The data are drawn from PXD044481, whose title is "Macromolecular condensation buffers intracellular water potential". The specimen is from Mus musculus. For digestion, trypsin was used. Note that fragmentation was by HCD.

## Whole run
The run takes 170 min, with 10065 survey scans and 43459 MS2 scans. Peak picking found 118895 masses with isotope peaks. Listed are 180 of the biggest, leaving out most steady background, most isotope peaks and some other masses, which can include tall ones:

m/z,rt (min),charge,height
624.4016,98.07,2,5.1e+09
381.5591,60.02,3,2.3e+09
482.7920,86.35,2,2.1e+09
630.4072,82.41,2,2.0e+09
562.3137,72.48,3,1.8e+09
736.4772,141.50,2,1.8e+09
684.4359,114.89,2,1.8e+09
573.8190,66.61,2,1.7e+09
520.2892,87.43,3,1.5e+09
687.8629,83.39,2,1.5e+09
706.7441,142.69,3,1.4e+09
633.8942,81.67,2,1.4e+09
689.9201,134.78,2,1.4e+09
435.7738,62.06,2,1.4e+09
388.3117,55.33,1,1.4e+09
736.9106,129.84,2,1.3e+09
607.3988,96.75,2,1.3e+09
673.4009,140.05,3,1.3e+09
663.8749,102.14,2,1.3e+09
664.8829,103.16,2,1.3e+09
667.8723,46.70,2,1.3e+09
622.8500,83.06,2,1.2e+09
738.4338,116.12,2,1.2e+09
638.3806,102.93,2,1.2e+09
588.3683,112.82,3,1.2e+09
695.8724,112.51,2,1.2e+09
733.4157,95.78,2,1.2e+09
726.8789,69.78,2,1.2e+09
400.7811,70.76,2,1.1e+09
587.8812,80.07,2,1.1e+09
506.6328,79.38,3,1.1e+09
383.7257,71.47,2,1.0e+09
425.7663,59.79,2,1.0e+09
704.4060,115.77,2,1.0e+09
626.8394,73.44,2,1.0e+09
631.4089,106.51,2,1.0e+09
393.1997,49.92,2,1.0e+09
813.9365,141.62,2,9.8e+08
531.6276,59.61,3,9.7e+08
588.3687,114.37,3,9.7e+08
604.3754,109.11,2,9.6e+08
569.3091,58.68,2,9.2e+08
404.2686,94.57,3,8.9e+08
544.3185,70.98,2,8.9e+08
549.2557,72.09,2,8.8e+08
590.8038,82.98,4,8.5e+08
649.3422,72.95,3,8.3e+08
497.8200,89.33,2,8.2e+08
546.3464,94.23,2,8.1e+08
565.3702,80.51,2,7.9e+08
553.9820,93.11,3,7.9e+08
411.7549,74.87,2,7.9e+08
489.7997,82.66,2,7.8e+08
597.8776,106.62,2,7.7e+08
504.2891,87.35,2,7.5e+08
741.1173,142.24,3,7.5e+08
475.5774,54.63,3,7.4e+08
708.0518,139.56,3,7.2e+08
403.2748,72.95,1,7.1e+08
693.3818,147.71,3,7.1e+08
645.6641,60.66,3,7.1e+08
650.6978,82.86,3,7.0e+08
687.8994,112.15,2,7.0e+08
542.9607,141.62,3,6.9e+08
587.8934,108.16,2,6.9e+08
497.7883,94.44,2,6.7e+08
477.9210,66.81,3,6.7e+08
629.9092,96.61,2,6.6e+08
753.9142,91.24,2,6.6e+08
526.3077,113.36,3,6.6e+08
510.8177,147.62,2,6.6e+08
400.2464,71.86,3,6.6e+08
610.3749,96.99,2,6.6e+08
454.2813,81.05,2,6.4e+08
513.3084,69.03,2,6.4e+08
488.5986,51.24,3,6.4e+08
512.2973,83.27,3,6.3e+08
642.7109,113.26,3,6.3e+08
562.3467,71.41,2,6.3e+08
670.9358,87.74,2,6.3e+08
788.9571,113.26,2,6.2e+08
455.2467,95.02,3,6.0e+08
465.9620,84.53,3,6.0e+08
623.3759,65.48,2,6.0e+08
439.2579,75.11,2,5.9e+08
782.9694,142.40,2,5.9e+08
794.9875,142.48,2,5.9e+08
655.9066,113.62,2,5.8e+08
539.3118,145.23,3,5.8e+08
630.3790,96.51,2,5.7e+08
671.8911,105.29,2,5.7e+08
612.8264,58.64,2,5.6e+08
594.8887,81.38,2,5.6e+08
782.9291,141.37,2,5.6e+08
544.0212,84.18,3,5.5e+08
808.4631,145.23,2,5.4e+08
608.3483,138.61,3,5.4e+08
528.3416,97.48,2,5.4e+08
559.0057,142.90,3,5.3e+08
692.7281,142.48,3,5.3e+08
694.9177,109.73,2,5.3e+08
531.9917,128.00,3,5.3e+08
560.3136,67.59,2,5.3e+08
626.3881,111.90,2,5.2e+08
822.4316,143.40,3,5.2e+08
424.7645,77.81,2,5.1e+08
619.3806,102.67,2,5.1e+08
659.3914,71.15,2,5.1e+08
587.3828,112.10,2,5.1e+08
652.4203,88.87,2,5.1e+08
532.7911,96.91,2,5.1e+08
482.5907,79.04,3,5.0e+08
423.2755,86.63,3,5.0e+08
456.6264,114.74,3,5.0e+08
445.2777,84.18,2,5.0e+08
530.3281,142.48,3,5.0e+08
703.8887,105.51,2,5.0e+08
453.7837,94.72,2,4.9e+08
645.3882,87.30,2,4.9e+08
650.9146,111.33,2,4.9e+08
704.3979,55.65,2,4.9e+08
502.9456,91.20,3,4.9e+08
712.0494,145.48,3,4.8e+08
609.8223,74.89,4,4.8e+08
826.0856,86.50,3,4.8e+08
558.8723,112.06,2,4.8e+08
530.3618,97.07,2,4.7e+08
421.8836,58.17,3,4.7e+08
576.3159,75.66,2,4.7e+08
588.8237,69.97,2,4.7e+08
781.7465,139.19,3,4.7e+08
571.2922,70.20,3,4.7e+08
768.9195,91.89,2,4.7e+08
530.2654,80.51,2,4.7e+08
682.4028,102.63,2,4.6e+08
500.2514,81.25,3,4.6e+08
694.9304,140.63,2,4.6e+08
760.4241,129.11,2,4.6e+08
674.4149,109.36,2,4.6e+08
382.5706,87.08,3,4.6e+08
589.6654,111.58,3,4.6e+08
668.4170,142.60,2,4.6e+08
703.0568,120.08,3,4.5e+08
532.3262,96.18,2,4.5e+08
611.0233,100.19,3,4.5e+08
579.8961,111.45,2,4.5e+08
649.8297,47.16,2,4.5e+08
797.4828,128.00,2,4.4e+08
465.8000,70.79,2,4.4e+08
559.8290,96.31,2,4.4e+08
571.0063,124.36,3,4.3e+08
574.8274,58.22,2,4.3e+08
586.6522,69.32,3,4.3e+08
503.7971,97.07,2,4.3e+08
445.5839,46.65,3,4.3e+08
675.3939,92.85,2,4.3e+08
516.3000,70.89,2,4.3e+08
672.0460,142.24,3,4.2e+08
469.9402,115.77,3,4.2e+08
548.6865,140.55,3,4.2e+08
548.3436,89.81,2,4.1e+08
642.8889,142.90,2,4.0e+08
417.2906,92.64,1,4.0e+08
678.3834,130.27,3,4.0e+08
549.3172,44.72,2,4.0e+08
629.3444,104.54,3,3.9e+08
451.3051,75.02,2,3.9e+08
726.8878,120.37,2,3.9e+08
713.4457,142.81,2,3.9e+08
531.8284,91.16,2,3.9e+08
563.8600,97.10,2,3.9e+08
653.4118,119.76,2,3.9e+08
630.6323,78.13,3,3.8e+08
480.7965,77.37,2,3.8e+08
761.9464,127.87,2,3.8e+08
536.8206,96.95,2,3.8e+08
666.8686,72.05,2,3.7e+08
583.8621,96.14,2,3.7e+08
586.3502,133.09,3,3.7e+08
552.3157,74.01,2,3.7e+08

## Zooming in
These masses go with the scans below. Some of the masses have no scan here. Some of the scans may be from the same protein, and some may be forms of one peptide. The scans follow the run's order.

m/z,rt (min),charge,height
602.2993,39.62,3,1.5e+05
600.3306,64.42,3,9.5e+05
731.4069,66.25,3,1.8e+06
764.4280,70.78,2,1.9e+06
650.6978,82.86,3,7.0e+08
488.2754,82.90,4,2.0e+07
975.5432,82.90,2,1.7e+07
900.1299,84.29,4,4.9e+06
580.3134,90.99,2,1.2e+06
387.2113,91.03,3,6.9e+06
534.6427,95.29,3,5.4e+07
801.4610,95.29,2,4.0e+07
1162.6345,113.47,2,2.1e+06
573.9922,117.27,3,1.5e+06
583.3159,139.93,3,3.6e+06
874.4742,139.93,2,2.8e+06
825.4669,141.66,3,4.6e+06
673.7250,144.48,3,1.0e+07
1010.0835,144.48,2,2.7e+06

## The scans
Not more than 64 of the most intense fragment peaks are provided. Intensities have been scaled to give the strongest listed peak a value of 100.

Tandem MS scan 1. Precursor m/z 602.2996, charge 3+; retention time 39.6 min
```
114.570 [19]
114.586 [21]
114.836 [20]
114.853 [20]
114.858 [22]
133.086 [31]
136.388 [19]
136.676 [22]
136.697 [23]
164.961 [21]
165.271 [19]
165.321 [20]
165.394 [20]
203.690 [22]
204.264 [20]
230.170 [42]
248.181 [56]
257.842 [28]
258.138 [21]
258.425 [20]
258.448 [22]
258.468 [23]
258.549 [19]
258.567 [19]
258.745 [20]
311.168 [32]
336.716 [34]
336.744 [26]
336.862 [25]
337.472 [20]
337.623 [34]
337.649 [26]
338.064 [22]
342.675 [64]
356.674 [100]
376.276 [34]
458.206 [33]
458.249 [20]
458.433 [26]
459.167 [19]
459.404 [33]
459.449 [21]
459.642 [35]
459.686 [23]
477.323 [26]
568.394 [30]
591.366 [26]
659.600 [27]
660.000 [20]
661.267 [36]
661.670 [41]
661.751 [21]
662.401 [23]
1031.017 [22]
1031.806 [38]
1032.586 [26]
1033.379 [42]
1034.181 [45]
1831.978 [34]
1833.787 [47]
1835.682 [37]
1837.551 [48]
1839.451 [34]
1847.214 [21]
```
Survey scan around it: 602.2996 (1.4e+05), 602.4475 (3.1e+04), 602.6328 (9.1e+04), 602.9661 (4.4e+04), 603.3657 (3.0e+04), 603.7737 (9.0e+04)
Top hit: (+229.16)-QHGC(+57.02)MANDANTK(+229.16) (90%)
Source protein: ADP-ribosylation factor GTPase-activating protein 2 (Arfgap2, Q99K28)
Peak annotations: [(376.276, "y1"), (477.323, "y2"), (591.366, "y3"), (662.401, "y4"), (356.674, "b4++"), (230.170, "intact tag")]

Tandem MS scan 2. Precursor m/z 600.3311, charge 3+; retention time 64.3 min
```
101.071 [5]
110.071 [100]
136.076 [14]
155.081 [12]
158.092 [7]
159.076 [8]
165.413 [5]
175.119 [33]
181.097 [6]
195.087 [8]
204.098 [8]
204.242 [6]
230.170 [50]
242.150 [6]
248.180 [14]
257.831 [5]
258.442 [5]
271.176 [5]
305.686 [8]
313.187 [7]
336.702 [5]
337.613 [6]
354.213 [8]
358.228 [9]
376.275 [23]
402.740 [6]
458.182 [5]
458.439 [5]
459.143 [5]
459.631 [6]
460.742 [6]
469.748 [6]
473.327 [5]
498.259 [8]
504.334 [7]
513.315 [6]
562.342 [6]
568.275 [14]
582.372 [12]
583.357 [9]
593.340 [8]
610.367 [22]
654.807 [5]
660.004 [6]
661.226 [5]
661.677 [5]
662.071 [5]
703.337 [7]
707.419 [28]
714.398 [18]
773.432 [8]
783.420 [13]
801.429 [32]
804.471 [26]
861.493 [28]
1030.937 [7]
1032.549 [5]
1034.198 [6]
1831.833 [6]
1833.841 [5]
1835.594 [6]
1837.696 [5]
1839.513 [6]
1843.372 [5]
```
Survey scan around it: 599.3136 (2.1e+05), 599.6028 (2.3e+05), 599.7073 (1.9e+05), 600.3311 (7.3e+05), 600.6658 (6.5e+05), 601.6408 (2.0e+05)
Top hit: (+229.16)-QQDLSHGPPPPQLR (99%)
Source protein: Transcription factor SPT20 homolog (Supt20h, Q7TT00)
Peak annotations: [(175.119, "y1"), (513.315, "y4"), (610.367, "y5"), (305.686, "y5++"), (707.419, "y6"), (354.213, "y6++"), (804.471, "y7"), (402.740, "y7++"), (861.493, "y8"), (358.228, "b1"), (714.398, "b4"), (801.429, "b5"), (469.748, "b6++"), (498.259, "b7++"), (158.092, "y1-NH3"), (271.176, "y2-NH3"), (593.340, "y5-NH3"), (783.420, "b5-H2O"), (460.742, "b6-H2O++"), (773.432, "a5"), (155.081, "int GP"), (195.087, "int HG"), (242.150, "int QL"), (101.071, "Q immonium"), (110.071, "H immonium"), (230.170, "intact tag")]

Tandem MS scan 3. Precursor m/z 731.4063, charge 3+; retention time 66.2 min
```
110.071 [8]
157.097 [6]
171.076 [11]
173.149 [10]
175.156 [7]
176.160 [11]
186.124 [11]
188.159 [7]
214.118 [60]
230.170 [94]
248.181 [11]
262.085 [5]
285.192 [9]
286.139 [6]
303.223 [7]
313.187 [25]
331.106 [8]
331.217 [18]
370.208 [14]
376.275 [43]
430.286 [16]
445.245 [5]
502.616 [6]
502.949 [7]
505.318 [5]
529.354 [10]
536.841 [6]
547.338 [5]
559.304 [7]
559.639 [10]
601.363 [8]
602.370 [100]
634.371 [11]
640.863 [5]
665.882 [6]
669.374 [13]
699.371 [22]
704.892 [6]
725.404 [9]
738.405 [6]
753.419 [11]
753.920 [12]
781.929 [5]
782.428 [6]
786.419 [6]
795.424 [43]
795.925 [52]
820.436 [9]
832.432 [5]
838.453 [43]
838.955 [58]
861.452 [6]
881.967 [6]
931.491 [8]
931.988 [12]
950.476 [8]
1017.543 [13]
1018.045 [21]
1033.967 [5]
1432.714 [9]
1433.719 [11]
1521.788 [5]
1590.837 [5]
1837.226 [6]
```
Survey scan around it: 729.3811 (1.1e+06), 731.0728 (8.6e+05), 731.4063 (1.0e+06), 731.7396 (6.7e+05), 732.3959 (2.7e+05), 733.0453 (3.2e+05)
Top hit: (+229.16)-TVVGK(+229.16)EEEGSDPEK(+229.16) as its M+1 isotope (99%)
Source protein: Phospholipid-transporting ATPase ABCA3 (Abca3, Q8R420)
Peak annotations: [(376.275, "y1"), (505.318, "y2"), (602.370, "y3"), (861.452, "y6"), (331.217, "b1"), (430.286, "b2"), (529.354, "b3"), (536.841, "b6++"), (601.363, "b7++"), (665.882, "b8++"), (795.424, "b11++"), (786.419, "y5-H2O"), (303.223, "a1"), (725.404, "prec-NH3+++"), (230.170, "intact tag"), (795.925, "b11++ isotope")]

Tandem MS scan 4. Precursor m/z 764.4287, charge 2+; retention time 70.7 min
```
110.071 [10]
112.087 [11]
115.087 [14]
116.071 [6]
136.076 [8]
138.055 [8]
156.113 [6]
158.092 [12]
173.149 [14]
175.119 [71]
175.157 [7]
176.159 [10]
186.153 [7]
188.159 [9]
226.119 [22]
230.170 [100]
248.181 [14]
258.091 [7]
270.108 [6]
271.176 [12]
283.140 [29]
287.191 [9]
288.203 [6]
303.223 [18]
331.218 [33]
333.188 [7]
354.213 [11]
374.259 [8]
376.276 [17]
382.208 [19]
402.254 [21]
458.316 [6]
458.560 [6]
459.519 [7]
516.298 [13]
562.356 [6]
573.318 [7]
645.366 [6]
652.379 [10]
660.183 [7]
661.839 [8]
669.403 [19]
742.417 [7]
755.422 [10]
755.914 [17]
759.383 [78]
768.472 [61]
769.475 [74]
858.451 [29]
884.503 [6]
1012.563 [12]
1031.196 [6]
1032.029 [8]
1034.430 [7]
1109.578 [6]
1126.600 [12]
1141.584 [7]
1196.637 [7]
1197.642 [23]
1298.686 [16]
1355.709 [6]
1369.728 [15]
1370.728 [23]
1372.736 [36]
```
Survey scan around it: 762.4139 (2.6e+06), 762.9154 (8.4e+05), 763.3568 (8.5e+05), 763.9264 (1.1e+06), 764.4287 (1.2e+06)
Top hit: (+229.16)-TANGADVPQGVIR as its M+1 isotope (99%)
Source protein: Rho GTPase-activating protein 18 (Arhgap18, Q8K0Q5)
Peak annotations: [(175.119, "y1"), (288.203, "y2"), (669.403, "y6"), (768.472, "y7"), (1196.637, "y12"), (331.218, "b1"), (402.254, "b2"), (516.298, "b3"), (573.318, "b4"), (759.383, "b6"), (858.451, "b7"), (158.092, "y1-NH3"), (271.176, "y2-NH3"), (652.379, "y6-NH3"), (303.223, "a1"), (374.259, "a2"), (283.140, "int PQG"), (382.208, "int VPQG"), (112.087, "R-NH3 immonium"), (230.170, "intact tag"), (769.475, "y7 isotope"), (1197.642, "y12 isotope")]

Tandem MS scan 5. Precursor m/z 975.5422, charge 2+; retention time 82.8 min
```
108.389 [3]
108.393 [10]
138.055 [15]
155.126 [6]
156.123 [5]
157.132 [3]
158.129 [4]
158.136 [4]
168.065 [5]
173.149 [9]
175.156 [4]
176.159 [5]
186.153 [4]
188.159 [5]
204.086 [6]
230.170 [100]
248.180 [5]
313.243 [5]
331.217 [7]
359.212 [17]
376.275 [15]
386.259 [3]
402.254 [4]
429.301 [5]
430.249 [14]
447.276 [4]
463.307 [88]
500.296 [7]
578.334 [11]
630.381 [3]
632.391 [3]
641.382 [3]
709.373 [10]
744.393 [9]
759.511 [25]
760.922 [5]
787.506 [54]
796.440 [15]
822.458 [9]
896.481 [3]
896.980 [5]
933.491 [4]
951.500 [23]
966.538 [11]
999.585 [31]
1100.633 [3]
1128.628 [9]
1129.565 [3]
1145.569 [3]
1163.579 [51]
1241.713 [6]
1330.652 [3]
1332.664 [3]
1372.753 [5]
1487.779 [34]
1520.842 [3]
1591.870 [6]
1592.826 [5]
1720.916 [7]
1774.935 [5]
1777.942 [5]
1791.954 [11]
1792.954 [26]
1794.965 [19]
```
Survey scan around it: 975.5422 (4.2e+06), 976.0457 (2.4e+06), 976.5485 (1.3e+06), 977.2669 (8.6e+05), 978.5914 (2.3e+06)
Top hit: (+229.16)-EAK(+229.16)PDELMDSK(+229.16) (99%)
Source protein: Vesicle-associated membrane protein-associated protein A (Vapa, Q9WV55)
Peak annotations: [(376.275, "y1"), (463.307, "y2"), (578.334, "y3"), (709.373, "y4"), (822.458, "y5"), (951.500, "y6"), (1163.579, "y8"), (1520.842, "y9"), (760.922, "y9++"), (1591.870, "y10"), (796.440, "y10++"), (359.212, "b1"), (430.249, "b2"), (787.506, "b3"), (999.585, "b5"), (500.296, "b5++"), (1128.628, "b6"), (1241.713, "b7"), (1372.753, "b8"), (1487.779, "b9"), (744.393, "b9++"), (933.491, "y6-H2O"), (1145.569, "y8-H2O"), (331.217, "a1"), (402.254, "a2"), (759.511, "a3"), (1100.633, "a6"), (966.538, "prec-H2O++"), (429.301, "int AK(+229.16)"), (641.382, "int AK(+229.16)PD"), (230.170, "intact tag")]

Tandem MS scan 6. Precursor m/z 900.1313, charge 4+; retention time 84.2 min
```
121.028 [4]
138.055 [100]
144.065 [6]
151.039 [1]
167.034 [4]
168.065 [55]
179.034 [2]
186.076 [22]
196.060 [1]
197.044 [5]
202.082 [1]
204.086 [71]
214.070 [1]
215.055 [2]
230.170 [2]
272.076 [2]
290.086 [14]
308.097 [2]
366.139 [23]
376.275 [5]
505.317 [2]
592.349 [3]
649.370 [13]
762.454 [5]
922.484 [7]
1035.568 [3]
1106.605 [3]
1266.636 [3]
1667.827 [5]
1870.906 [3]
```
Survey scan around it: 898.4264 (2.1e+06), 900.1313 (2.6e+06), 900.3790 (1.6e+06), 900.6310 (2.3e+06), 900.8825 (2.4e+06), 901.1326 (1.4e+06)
Top hit: not identified

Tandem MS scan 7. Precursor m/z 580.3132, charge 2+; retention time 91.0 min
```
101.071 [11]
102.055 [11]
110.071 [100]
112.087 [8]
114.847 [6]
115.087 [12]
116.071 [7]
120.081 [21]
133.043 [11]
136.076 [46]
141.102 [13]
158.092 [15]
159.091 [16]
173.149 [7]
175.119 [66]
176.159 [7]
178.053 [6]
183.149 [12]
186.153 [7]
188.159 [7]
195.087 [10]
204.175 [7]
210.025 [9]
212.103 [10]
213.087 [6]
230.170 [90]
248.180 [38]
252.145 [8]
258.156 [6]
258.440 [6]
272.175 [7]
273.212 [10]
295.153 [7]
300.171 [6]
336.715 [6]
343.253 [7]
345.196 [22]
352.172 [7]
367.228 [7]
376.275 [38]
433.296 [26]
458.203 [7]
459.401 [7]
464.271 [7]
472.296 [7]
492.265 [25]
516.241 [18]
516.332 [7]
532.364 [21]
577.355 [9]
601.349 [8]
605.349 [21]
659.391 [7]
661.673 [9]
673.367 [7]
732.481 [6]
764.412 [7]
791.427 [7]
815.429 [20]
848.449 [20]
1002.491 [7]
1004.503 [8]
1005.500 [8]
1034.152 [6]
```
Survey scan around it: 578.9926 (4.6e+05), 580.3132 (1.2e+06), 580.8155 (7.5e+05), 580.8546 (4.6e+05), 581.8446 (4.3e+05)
Top hit: (+229.16)-DFIWGHR (95%)
Source protein: GDP-fucose protein O-fucosyltransferase 2 (Pofut2, Q8VHI3)
Peak annotations: [(175.119, "y1"), (815.429, "y6"), (345.196, "b1"), (492.265, "b2"), (605.349, "b3"), (791.427, "b4"), (848.449, "b5"), (158.092, "y1-NH3"), (295.153, "y2-NH3"), (352.172, "y3-NH3"), (464.271, "a2"), (577.355, "a3"), (110.071, "H immonium"), (112.087, "R-NH3 immonium"), (120.081, "F immonium"), (159.091, "W immonium"), (230.170, "intact tag")]

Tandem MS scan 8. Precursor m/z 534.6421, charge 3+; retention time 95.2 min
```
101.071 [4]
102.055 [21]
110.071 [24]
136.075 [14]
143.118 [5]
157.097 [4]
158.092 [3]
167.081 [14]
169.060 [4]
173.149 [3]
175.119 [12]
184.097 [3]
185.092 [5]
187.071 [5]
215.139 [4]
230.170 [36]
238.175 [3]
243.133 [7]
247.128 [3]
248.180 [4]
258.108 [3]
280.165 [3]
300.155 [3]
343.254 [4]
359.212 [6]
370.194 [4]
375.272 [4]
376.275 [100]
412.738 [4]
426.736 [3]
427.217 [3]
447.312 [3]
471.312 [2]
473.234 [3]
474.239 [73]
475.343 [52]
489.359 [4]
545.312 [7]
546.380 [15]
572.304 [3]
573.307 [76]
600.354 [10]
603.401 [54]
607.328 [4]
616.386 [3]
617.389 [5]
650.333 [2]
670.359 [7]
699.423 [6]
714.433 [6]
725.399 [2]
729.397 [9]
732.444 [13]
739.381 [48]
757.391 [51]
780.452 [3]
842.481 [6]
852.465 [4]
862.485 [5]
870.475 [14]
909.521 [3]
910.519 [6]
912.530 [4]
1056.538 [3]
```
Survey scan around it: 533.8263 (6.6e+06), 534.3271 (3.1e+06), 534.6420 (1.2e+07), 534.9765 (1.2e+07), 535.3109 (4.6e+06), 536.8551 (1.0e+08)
Top hit: (+229.16)-EDVPSLEGAVK(+229.16) (99%)
Source protein: GDP-fucose protein O-fucosyltransferase 2 (Pofut2, Q8VHI3)
Peak annotations: [(376.275, "y1"), (475.343, "y2"), (238.175, "y2++"), (546.380, "y3"), (603.401, "y4"), (732.444, "y5"), (359.212, "b1"), (474.239, "b2"), (573.307, "b3"), (670.359, "b4"), (757.391, "b5"), (870.475, "b6"), (1056.538, "b8"), (714.433, "y5-H2O"), (739.381, "b5-H2O"), (852.465, "b6-H2O"), (545.312, "a3"), (729.397, "a5"), (842.481, "a6"), (157.097, "int PS-CO"), (167.081, "int PS-H2O"), (169.060, "int EG-H2O"), (185.092, "int PS"), (187.071, "int EG"), (215.139, "int LE-CO"), (243.133, "int LE"), (258.108, "int EGA"), (300.155, "int LEG"), (427.217, "int PSLE"), (102.055, "E immonium"), (230.170, "intact tag")]

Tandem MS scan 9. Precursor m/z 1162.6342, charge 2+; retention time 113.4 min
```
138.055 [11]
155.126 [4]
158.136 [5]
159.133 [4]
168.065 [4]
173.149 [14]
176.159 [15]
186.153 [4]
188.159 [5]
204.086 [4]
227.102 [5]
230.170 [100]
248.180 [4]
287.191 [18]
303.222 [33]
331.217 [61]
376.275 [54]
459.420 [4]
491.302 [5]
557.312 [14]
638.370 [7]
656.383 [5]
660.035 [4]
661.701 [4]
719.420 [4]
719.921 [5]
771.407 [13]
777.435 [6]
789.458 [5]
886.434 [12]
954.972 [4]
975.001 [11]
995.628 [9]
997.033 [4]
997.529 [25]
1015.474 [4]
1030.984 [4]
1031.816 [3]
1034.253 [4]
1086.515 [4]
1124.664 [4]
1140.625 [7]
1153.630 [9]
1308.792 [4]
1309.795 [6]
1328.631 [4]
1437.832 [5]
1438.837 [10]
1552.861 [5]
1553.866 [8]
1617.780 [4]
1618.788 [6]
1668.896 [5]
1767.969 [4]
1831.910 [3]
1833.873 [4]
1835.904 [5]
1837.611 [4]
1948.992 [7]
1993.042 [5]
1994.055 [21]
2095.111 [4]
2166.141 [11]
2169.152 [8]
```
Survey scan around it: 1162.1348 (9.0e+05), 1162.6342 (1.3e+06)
Top hit: (+229.16)-TPEVDDEALEK(+229.16)FDK(+229.16) as its M+1 isotope (99%)
Source protein: Beta-lactoglobulin (LGB, P02754, Bos taurus), a common contaminant
Peak annotations: [(376.275, "y1"), (491.302, "y2"), (638.370, "y3"), (995.628, "y4"), (1124.664, "y5"), (1308.792, "y7"), (1437.832, "y8"), (719.420, "y8++"), (1552.861, "y9"), (1993.042, "y13"), (997.033, "y13++"), (331.217, "b1"), (557.312, "b3"), (656.383, "b4"), (771.407, "b5"), (886.434, "b6"), (1015.474, "b7"), (1086.515, "b8"), (1328.631, "b10"), (303.222, "a1"), (1153.630, "prec-NH3++"), (227.102, "int PE"), (230.170, "intact tag"), (719.921, "y8++ isotope"), (997.529, "y13++ isotope"), (1309.795, "y7 isotope"), (1438.837, "y8 isotope"), (1553.866, "y9 isotope"), (1994.055, "y13 isotope")]

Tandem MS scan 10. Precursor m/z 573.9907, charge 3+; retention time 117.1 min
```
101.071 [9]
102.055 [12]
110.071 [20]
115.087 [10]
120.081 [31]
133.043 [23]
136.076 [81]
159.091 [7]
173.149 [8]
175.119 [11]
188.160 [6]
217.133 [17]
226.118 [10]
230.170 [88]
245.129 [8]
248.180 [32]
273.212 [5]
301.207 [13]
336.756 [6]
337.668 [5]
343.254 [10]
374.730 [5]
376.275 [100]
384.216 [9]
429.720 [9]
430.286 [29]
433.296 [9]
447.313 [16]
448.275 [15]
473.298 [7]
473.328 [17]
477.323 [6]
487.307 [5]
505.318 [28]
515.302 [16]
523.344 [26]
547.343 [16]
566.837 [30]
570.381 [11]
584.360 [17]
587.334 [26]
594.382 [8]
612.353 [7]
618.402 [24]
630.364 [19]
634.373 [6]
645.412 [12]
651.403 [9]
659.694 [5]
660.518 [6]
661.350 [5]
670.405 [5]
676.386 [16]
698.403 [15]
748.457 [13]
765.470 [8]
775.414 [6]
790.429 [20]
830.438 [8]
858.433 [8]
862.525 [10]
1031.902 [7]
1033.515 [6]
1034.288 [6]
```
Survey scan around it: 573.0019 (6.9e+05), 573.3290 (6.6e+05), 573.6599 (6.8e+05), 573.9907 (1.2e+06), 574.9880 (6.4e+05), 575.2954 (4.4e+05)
Top hit: (+229.16)-LSPGNC(+57.02)PFLEK(+229.16) (90%)
Source protein: Spatacsin (Spg11, Q3UHA3)
Peak annotations: [(376.275, "y1"), (505.318, "y2"), (618.402, "y3"), (765.470, "y4"), (862.525, "y5"), (343.254, "b1"), (430.286, "b2"), (584.360, "b4"), (698.403, "b5"), (858.433, "b6"), (487.307, "y2-H2O"), (670.405, "a5"), (830.438, "a6"), (102.055, "E immonium"), (120.081, "F immonium"), (133.043, "C(cam) immonium"), (230.170, "intact tag")]

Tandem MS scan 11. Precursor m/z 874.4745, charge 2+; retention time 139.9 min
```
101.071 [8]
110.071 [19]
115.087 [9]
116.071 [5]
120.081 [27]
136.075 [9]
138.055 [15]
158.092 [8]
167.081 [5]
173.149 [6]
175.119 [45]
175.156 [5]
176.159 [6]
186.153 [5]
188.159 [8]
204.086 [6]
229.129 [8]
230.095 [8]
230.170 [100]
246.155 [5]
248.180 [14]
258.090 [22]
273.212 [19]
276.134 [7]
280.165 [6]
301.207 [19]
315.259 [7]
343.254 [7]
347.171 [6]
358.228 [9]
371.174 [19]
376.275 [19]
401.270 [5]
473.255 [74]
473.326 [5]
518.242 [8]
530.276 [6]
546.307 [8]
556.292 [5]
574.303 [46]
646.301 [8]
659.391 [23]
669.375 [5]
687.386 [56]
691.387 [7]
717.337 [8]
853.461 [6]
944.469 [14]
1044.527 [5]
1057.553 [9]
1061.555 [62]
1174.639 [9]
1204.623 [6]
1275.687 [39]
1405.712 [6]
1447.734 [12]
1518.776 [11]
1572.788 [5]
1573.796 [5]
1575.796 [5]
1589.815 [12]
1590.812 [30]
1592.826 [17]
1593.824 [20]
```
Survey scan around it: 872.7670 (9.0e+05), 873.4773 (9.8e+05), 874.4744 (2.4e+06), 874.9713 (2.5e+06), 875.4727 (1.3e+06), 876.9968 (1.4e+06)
Top hit: (+229.16)-AGDTIPC(+57.02)IFQAVAR (99%)
Source protein: Long-chain fatty acid transport protein 1 (Slc27a1, Q60714)
Peak annotations: [(175.119, "y1"), (246.155, "y2"), (691.387, "y6"), (1061.555, "y9"), (1174.639, "y10"), (1275.687, "y11"), (1447.734, "y13"), (301.207, "b1"), (358.228, "b2"), (473.255, "b3"), (574.303, "b4"), (687.386, "b5"), (944.469, "b7"), (1057.553, "b8"), (1204.623, "b9"), (158.092, "y1-NH3"), (229.129, "y2-NH3"), (1044.527, "y9-NH3"), (556.292, "b4-H2O"), (669.375, "b5-H2O"), (273.212, "a1"), (546.307, "a4"), (659.391, "a5"), (230.095, "int PC(+57.02)-CO"), (258.090, "int PC(+57.02)"), (276.134, "int FQ"), (347.171, "int FQA"), (371.174, "int IPC(+57.02)"), (518.242, "int PC(+57.02)IF"), (646.301, "int PC(+57.02)IFQ"), (717.337, "int PC(+57.02)IFQA"), (101.071, "Q immonium"), (120.081, "F immonium"), (230.170, "intact tag")]

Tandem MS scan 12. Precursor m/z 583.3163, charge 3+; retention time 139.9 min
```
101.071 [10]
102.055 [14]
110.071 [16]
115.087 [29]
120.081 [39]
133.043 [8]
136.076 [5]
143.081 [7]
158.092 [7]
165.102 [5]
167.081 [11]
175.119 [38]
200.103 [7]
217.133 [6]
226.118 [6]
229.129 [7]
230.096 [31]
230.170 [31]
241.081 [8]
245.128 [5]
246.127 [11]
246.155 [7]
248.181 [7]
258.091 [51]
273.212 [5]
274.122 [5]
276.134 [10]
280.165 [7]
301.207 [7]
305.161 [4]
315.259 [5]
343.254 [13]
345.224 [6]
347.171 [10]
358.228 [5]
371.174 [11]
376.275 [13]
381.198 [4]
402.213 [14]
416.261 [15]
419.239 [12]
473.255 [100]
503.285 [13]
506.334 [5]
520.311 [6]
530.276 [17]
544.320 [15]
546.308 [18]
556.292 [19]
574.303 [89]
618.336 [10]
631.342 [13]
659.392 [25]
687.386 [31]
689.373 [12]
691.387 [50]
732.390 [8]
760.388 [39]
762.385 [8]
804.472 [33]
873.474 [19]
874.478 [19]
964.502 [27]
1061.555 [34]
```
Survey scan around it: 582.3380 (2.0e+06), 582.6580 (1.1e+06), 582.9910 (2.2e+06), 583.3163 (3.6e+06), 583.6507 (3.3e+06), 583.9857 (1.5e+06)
The same neutral mass as scan 11, in a different charge state and at about the same time. Recurring here: scan 11's b2, b3, b4, b5, y1, y2, y6 and y9.
Top hit: (+229.16)-AGDTIPC(+57.02)IFQAVAR (99%)
Source protein: Long-chain fatty acid transport protein 1 (Slc27a1, Q60714)
Peak annotations: [(175.119, "y1"), (246.155, "y2"), (345.224, "y3"), (416.261, "y4"), (544.320, "y5"), (691.387, "y6"), (804.472, "y7"), (964.502, "y8"), (1061.555, "y9"), (301.207, "b1"), (358.228, "b2"), (473.255, "b3"), (574.303, "b4"), (687.386, "b5"), (158.092, "y1-NH3"), (229.129, "y2-NH3"), (556.292, "b4-H2O"), (273.212, "a1"), (546.308, "a4"), (659.392, "a5"), (200.103, "int QA"), (230.096, "int PC(+57.02)-CO"), (246.127, "int C(+57.02)I-CO"), (258.091, "int PC(+57.02)"), (274.122, "int C(+57.02)I"), (276.134, "int FQ"), (347.171, "int FQA"), (371.174, "int IPC(+57.02)"), (101.071, "Q immonium"), (120.081, "F immonium"), (133.043, "C(cam) immonium"), (230.170, "intact tag")]

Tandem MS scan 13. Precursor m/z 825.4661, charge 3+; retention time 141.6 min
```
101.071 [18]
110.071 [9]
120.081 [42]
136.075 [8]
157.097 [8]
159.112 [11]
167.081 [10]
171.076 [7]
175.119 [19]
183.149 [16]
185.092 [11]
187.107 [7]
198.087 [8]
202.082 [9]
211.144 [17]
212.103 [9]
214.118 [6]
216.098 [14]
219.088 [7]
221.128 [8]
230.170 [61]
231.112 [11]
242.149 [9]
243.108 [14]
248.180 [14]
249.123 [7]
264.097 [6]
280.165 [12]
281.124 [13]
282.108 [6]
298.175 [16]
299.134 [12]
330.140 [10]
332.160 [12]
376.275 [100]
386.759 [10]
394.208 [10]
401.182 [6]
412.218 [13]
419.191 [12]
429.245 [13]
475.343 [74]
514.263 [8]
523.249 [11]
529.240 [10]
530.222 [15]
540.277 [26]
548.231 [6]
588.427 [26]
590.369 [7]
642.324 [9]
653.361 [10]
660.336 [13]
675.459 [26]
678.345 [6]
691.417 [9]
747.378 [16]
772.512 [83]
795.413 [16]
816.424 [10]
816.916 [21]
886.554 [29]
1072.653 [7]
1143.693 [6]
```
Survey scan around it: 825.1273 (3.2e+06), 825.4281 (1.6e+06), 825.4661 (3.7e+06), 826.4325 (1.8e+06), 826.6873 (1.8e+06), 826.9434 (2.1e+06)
Top hit: unidentified

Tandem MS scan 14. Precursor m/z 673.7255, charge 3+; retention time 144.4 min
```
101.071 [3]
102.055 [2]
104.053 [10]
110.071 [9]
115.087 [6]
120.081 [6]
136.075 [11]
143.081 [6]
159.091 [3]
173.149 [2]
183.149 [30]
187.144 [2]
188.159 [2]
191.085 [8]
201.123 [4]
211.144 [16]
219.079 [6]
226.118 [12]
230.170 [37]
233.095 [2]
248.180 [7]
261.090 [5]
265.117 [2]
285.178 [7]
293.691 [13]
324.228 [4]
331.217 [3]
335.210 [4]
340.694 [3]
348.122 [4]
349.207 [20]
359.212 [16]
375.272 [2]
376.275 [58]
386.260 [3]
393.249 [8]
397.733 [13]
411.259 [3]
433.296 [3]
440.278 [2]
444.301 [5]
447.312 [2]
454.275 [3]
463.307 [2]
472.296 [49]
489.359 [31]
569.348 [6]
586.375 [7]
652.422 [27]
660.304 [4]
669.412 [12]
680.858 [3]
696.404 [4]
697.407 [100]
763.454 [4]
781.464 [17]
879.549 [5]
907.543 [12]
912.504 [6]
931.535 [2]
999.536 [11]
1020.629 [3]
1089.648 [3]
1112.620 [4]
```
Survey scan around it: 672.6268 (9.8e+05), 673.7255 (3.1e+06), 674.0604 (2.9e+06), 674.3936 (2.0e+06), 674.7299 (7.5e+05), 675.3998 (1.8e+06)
Top hit: (+229.16)-ELPQPLLSMEYLK(+229.16) (99%)
Source protein: Rho GTPase-activating protein 18 (Arhgap18, Q8K0Q5)
Peak annotations: [(376.275, "y1"), (489.359, "y2"), (652.422, "y3"), (781.464, "y4"), (912.504, "y5"), (999.536, "y6"), (1112.620, "y7"), (359.212, "b1"), (472.296, "b2"), (569.348, "b3"), (697.407, "b4"), (907.543, "b6"), (1020.629, "b7"), (763.454, "y4-H2O"), (1089.648, "b8-H2O"), (331.217, "a1"), (444.301, "a2"), (669.412, "a4"), (879.549, "a6"), (183.149, "int LP-CO"), (191.085, "int SM-CO"), (201.123, "int LS"), (211.144, "int LP"), (219.079, "int SM"), (226.118, "int PQ"), (233.095, "int ME-CO"), (261.090, "int ME"), (324.228, "int PLL"), (348.122, "int SME"), (411.259, "int PLLS"), (101.071, "Q immonium"), (102.055, "E immonium"), (104.053, "M immonium"), (136.075, "Y immonium"), (230.170, "intact tag")]

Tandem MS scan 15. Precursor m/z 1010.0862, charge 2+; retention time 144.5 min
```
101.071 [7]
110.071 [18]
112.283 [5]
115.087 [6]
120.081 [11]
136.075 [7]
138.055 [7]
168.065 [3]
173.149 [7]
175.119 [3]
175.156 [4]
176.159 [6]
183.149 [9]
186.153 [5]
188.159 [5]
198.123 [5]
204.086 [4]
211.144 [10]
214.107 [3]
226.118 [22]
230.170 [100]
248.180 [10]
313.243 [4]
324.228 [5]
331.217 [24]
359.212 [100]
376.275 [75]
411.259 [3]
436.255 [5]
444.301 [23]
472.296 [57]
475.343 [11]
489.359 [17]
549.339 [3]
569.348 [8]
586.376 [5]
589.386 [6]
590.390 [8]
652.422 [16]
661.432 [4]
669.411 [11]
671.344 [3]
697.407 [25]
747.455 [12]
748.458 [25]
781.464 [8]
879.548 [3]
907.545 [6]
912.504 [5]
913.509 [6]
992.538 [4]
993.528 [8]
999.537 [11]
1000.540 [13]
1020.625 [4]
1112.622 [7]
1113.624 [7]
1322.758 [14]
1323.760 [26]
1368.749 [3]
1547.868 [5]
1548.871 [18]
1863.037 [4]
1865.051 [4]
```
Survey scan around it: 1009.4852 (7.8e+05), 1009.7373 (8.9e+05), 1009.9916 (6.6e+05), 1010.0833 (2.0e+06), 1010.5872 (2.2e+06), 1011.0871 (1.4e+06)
Same neutral mass as scan 14, at another charge and at about the same time. The peaks in common include that scan's b7, y1, y2, y3, y4, y5, y6 and y7.
Top hit: (+229.16)-ELPQPLLSMEYLK(+229.16) (99%)
Source protein: Rho GTPase-activating protein 18 (Arhgap18, Q8K0Q5)
Peak annotations: [(376.275, "y1"), (489.359, "y2"), (652.422, "y3"), (781.464, "y4"), (912.504, "y5"), (999.537, "y6"), (1112.622, "y7"), (1322.758, "y9"), (1547.868, "y11"), (359.212, "b1"), (472.296, "b2"), (569.348, "b3"), (697.407, "b4"), (907.545, "b6"), (1020.625, "b7"), (331.217, "a1"), (444.301, "a2"), (669.411, "a4"), (879.548, "a6"), (183.149, "int LP-CO"), (198.123, "int PQ-CO"), (211.144, "int LP"), (226.118, "int PQ"), (324.228, "int PLL"), (411.259, "int PLLS"), (436.255, "int LPQP"), (549.339, "int PQPLL"), (671.344, "int PLLSME"), (101.071, "Q immonium"), (136.075, "Y immonium"), (230.170, "intact tag"), (913.509, "y5 isotope"), (1000.540, "y6 isotope"), (1113.624, "y7 isotope")]

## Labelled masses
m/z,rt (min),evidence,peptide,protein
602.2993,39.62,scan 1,(+229.16)-QHGC(+57.02)MANDANTK(+229.16),Arfgap2
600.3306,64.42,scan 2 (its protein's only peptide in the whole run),(+229.16)-QQDLSHGPPPPQLR,Supt20h (rests on one peptide)
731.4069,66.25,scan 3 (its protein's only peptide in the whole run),(+229.16)-TVVGK(+229.16)EEEGSDPEK(+229.16) as its M+1 isotope,Abca3 (rests on one peptide)
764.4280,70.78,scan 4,(+229.16)-TANGADVPQGVIR as its M+1 isotope,Arhgap18
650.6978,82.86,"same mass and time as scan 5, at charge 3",(+229.16)-EAK(+229.16)PDELMDSK(+229.16),Vapa
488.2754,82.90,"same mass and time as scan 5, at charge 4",(+229.16)-EAK(+229.16)PDELMDSK(+229.16),Vapa
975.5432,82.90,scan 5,(+229.16)-EAK(+229.16)PDELMDSK(+229.16),Vapa
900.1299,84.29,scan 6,unknown,-
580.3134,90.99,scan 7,(+229.16)-DFIWGHR,Pofut2
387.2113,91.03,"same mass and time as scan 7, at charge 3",(+229.16)-DFIWGHR,Pofut2
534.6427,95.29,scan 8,(+229.16)-EDVPSLEGAVK(+229.16),Pofut2
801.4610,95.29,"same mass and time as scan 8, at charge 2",(+229.16)-EDVPSLEGAVK(+229.16),Pofut2
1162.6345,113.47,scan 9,(+229.16)-TPEVDDEALEK(+229.16)FDK(+229.16) as its M+1 isotope,"LGB of Bos taurus, a contaminant"
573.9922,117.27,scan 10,(+229.16)-LSPGNC(+57.02)PFLEK(+229.16),Spg11
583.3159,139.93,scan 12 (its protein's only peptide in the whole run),(+229.16)-AGDTIPC(+57.02)IFQAVAR,Slc27a1 (rests on one peptide)
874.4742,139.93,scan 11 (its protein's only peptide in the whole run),(+229.16)-AGDTIPC(+57.02)IFQAVAR,Slc27a1 (rests on one peptide)
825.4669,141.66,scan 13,unknown,-
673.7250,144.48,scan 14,(+229.16)-ELPQPLLSMEYLK(+229.16),Arhgap18
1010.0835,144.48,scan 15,(+229.16)-ELPQPLLSMEYLK(+229.16),Arhgap18

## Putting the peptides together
- Scans 4, 14 and 15: 2 peptides of Rho GTPase-activating protein 18 (Arhgap18, Q8K0Q5). These scans cover residues 409-421 and 568-580 of its 663 residues.
- Scans 7 and 8: 2 peptides of GDP-fucose protein O-fucosyltransferase 2 (Pofut2, Q8VHI3). These scans cover residues 297-314 of its 429 residues.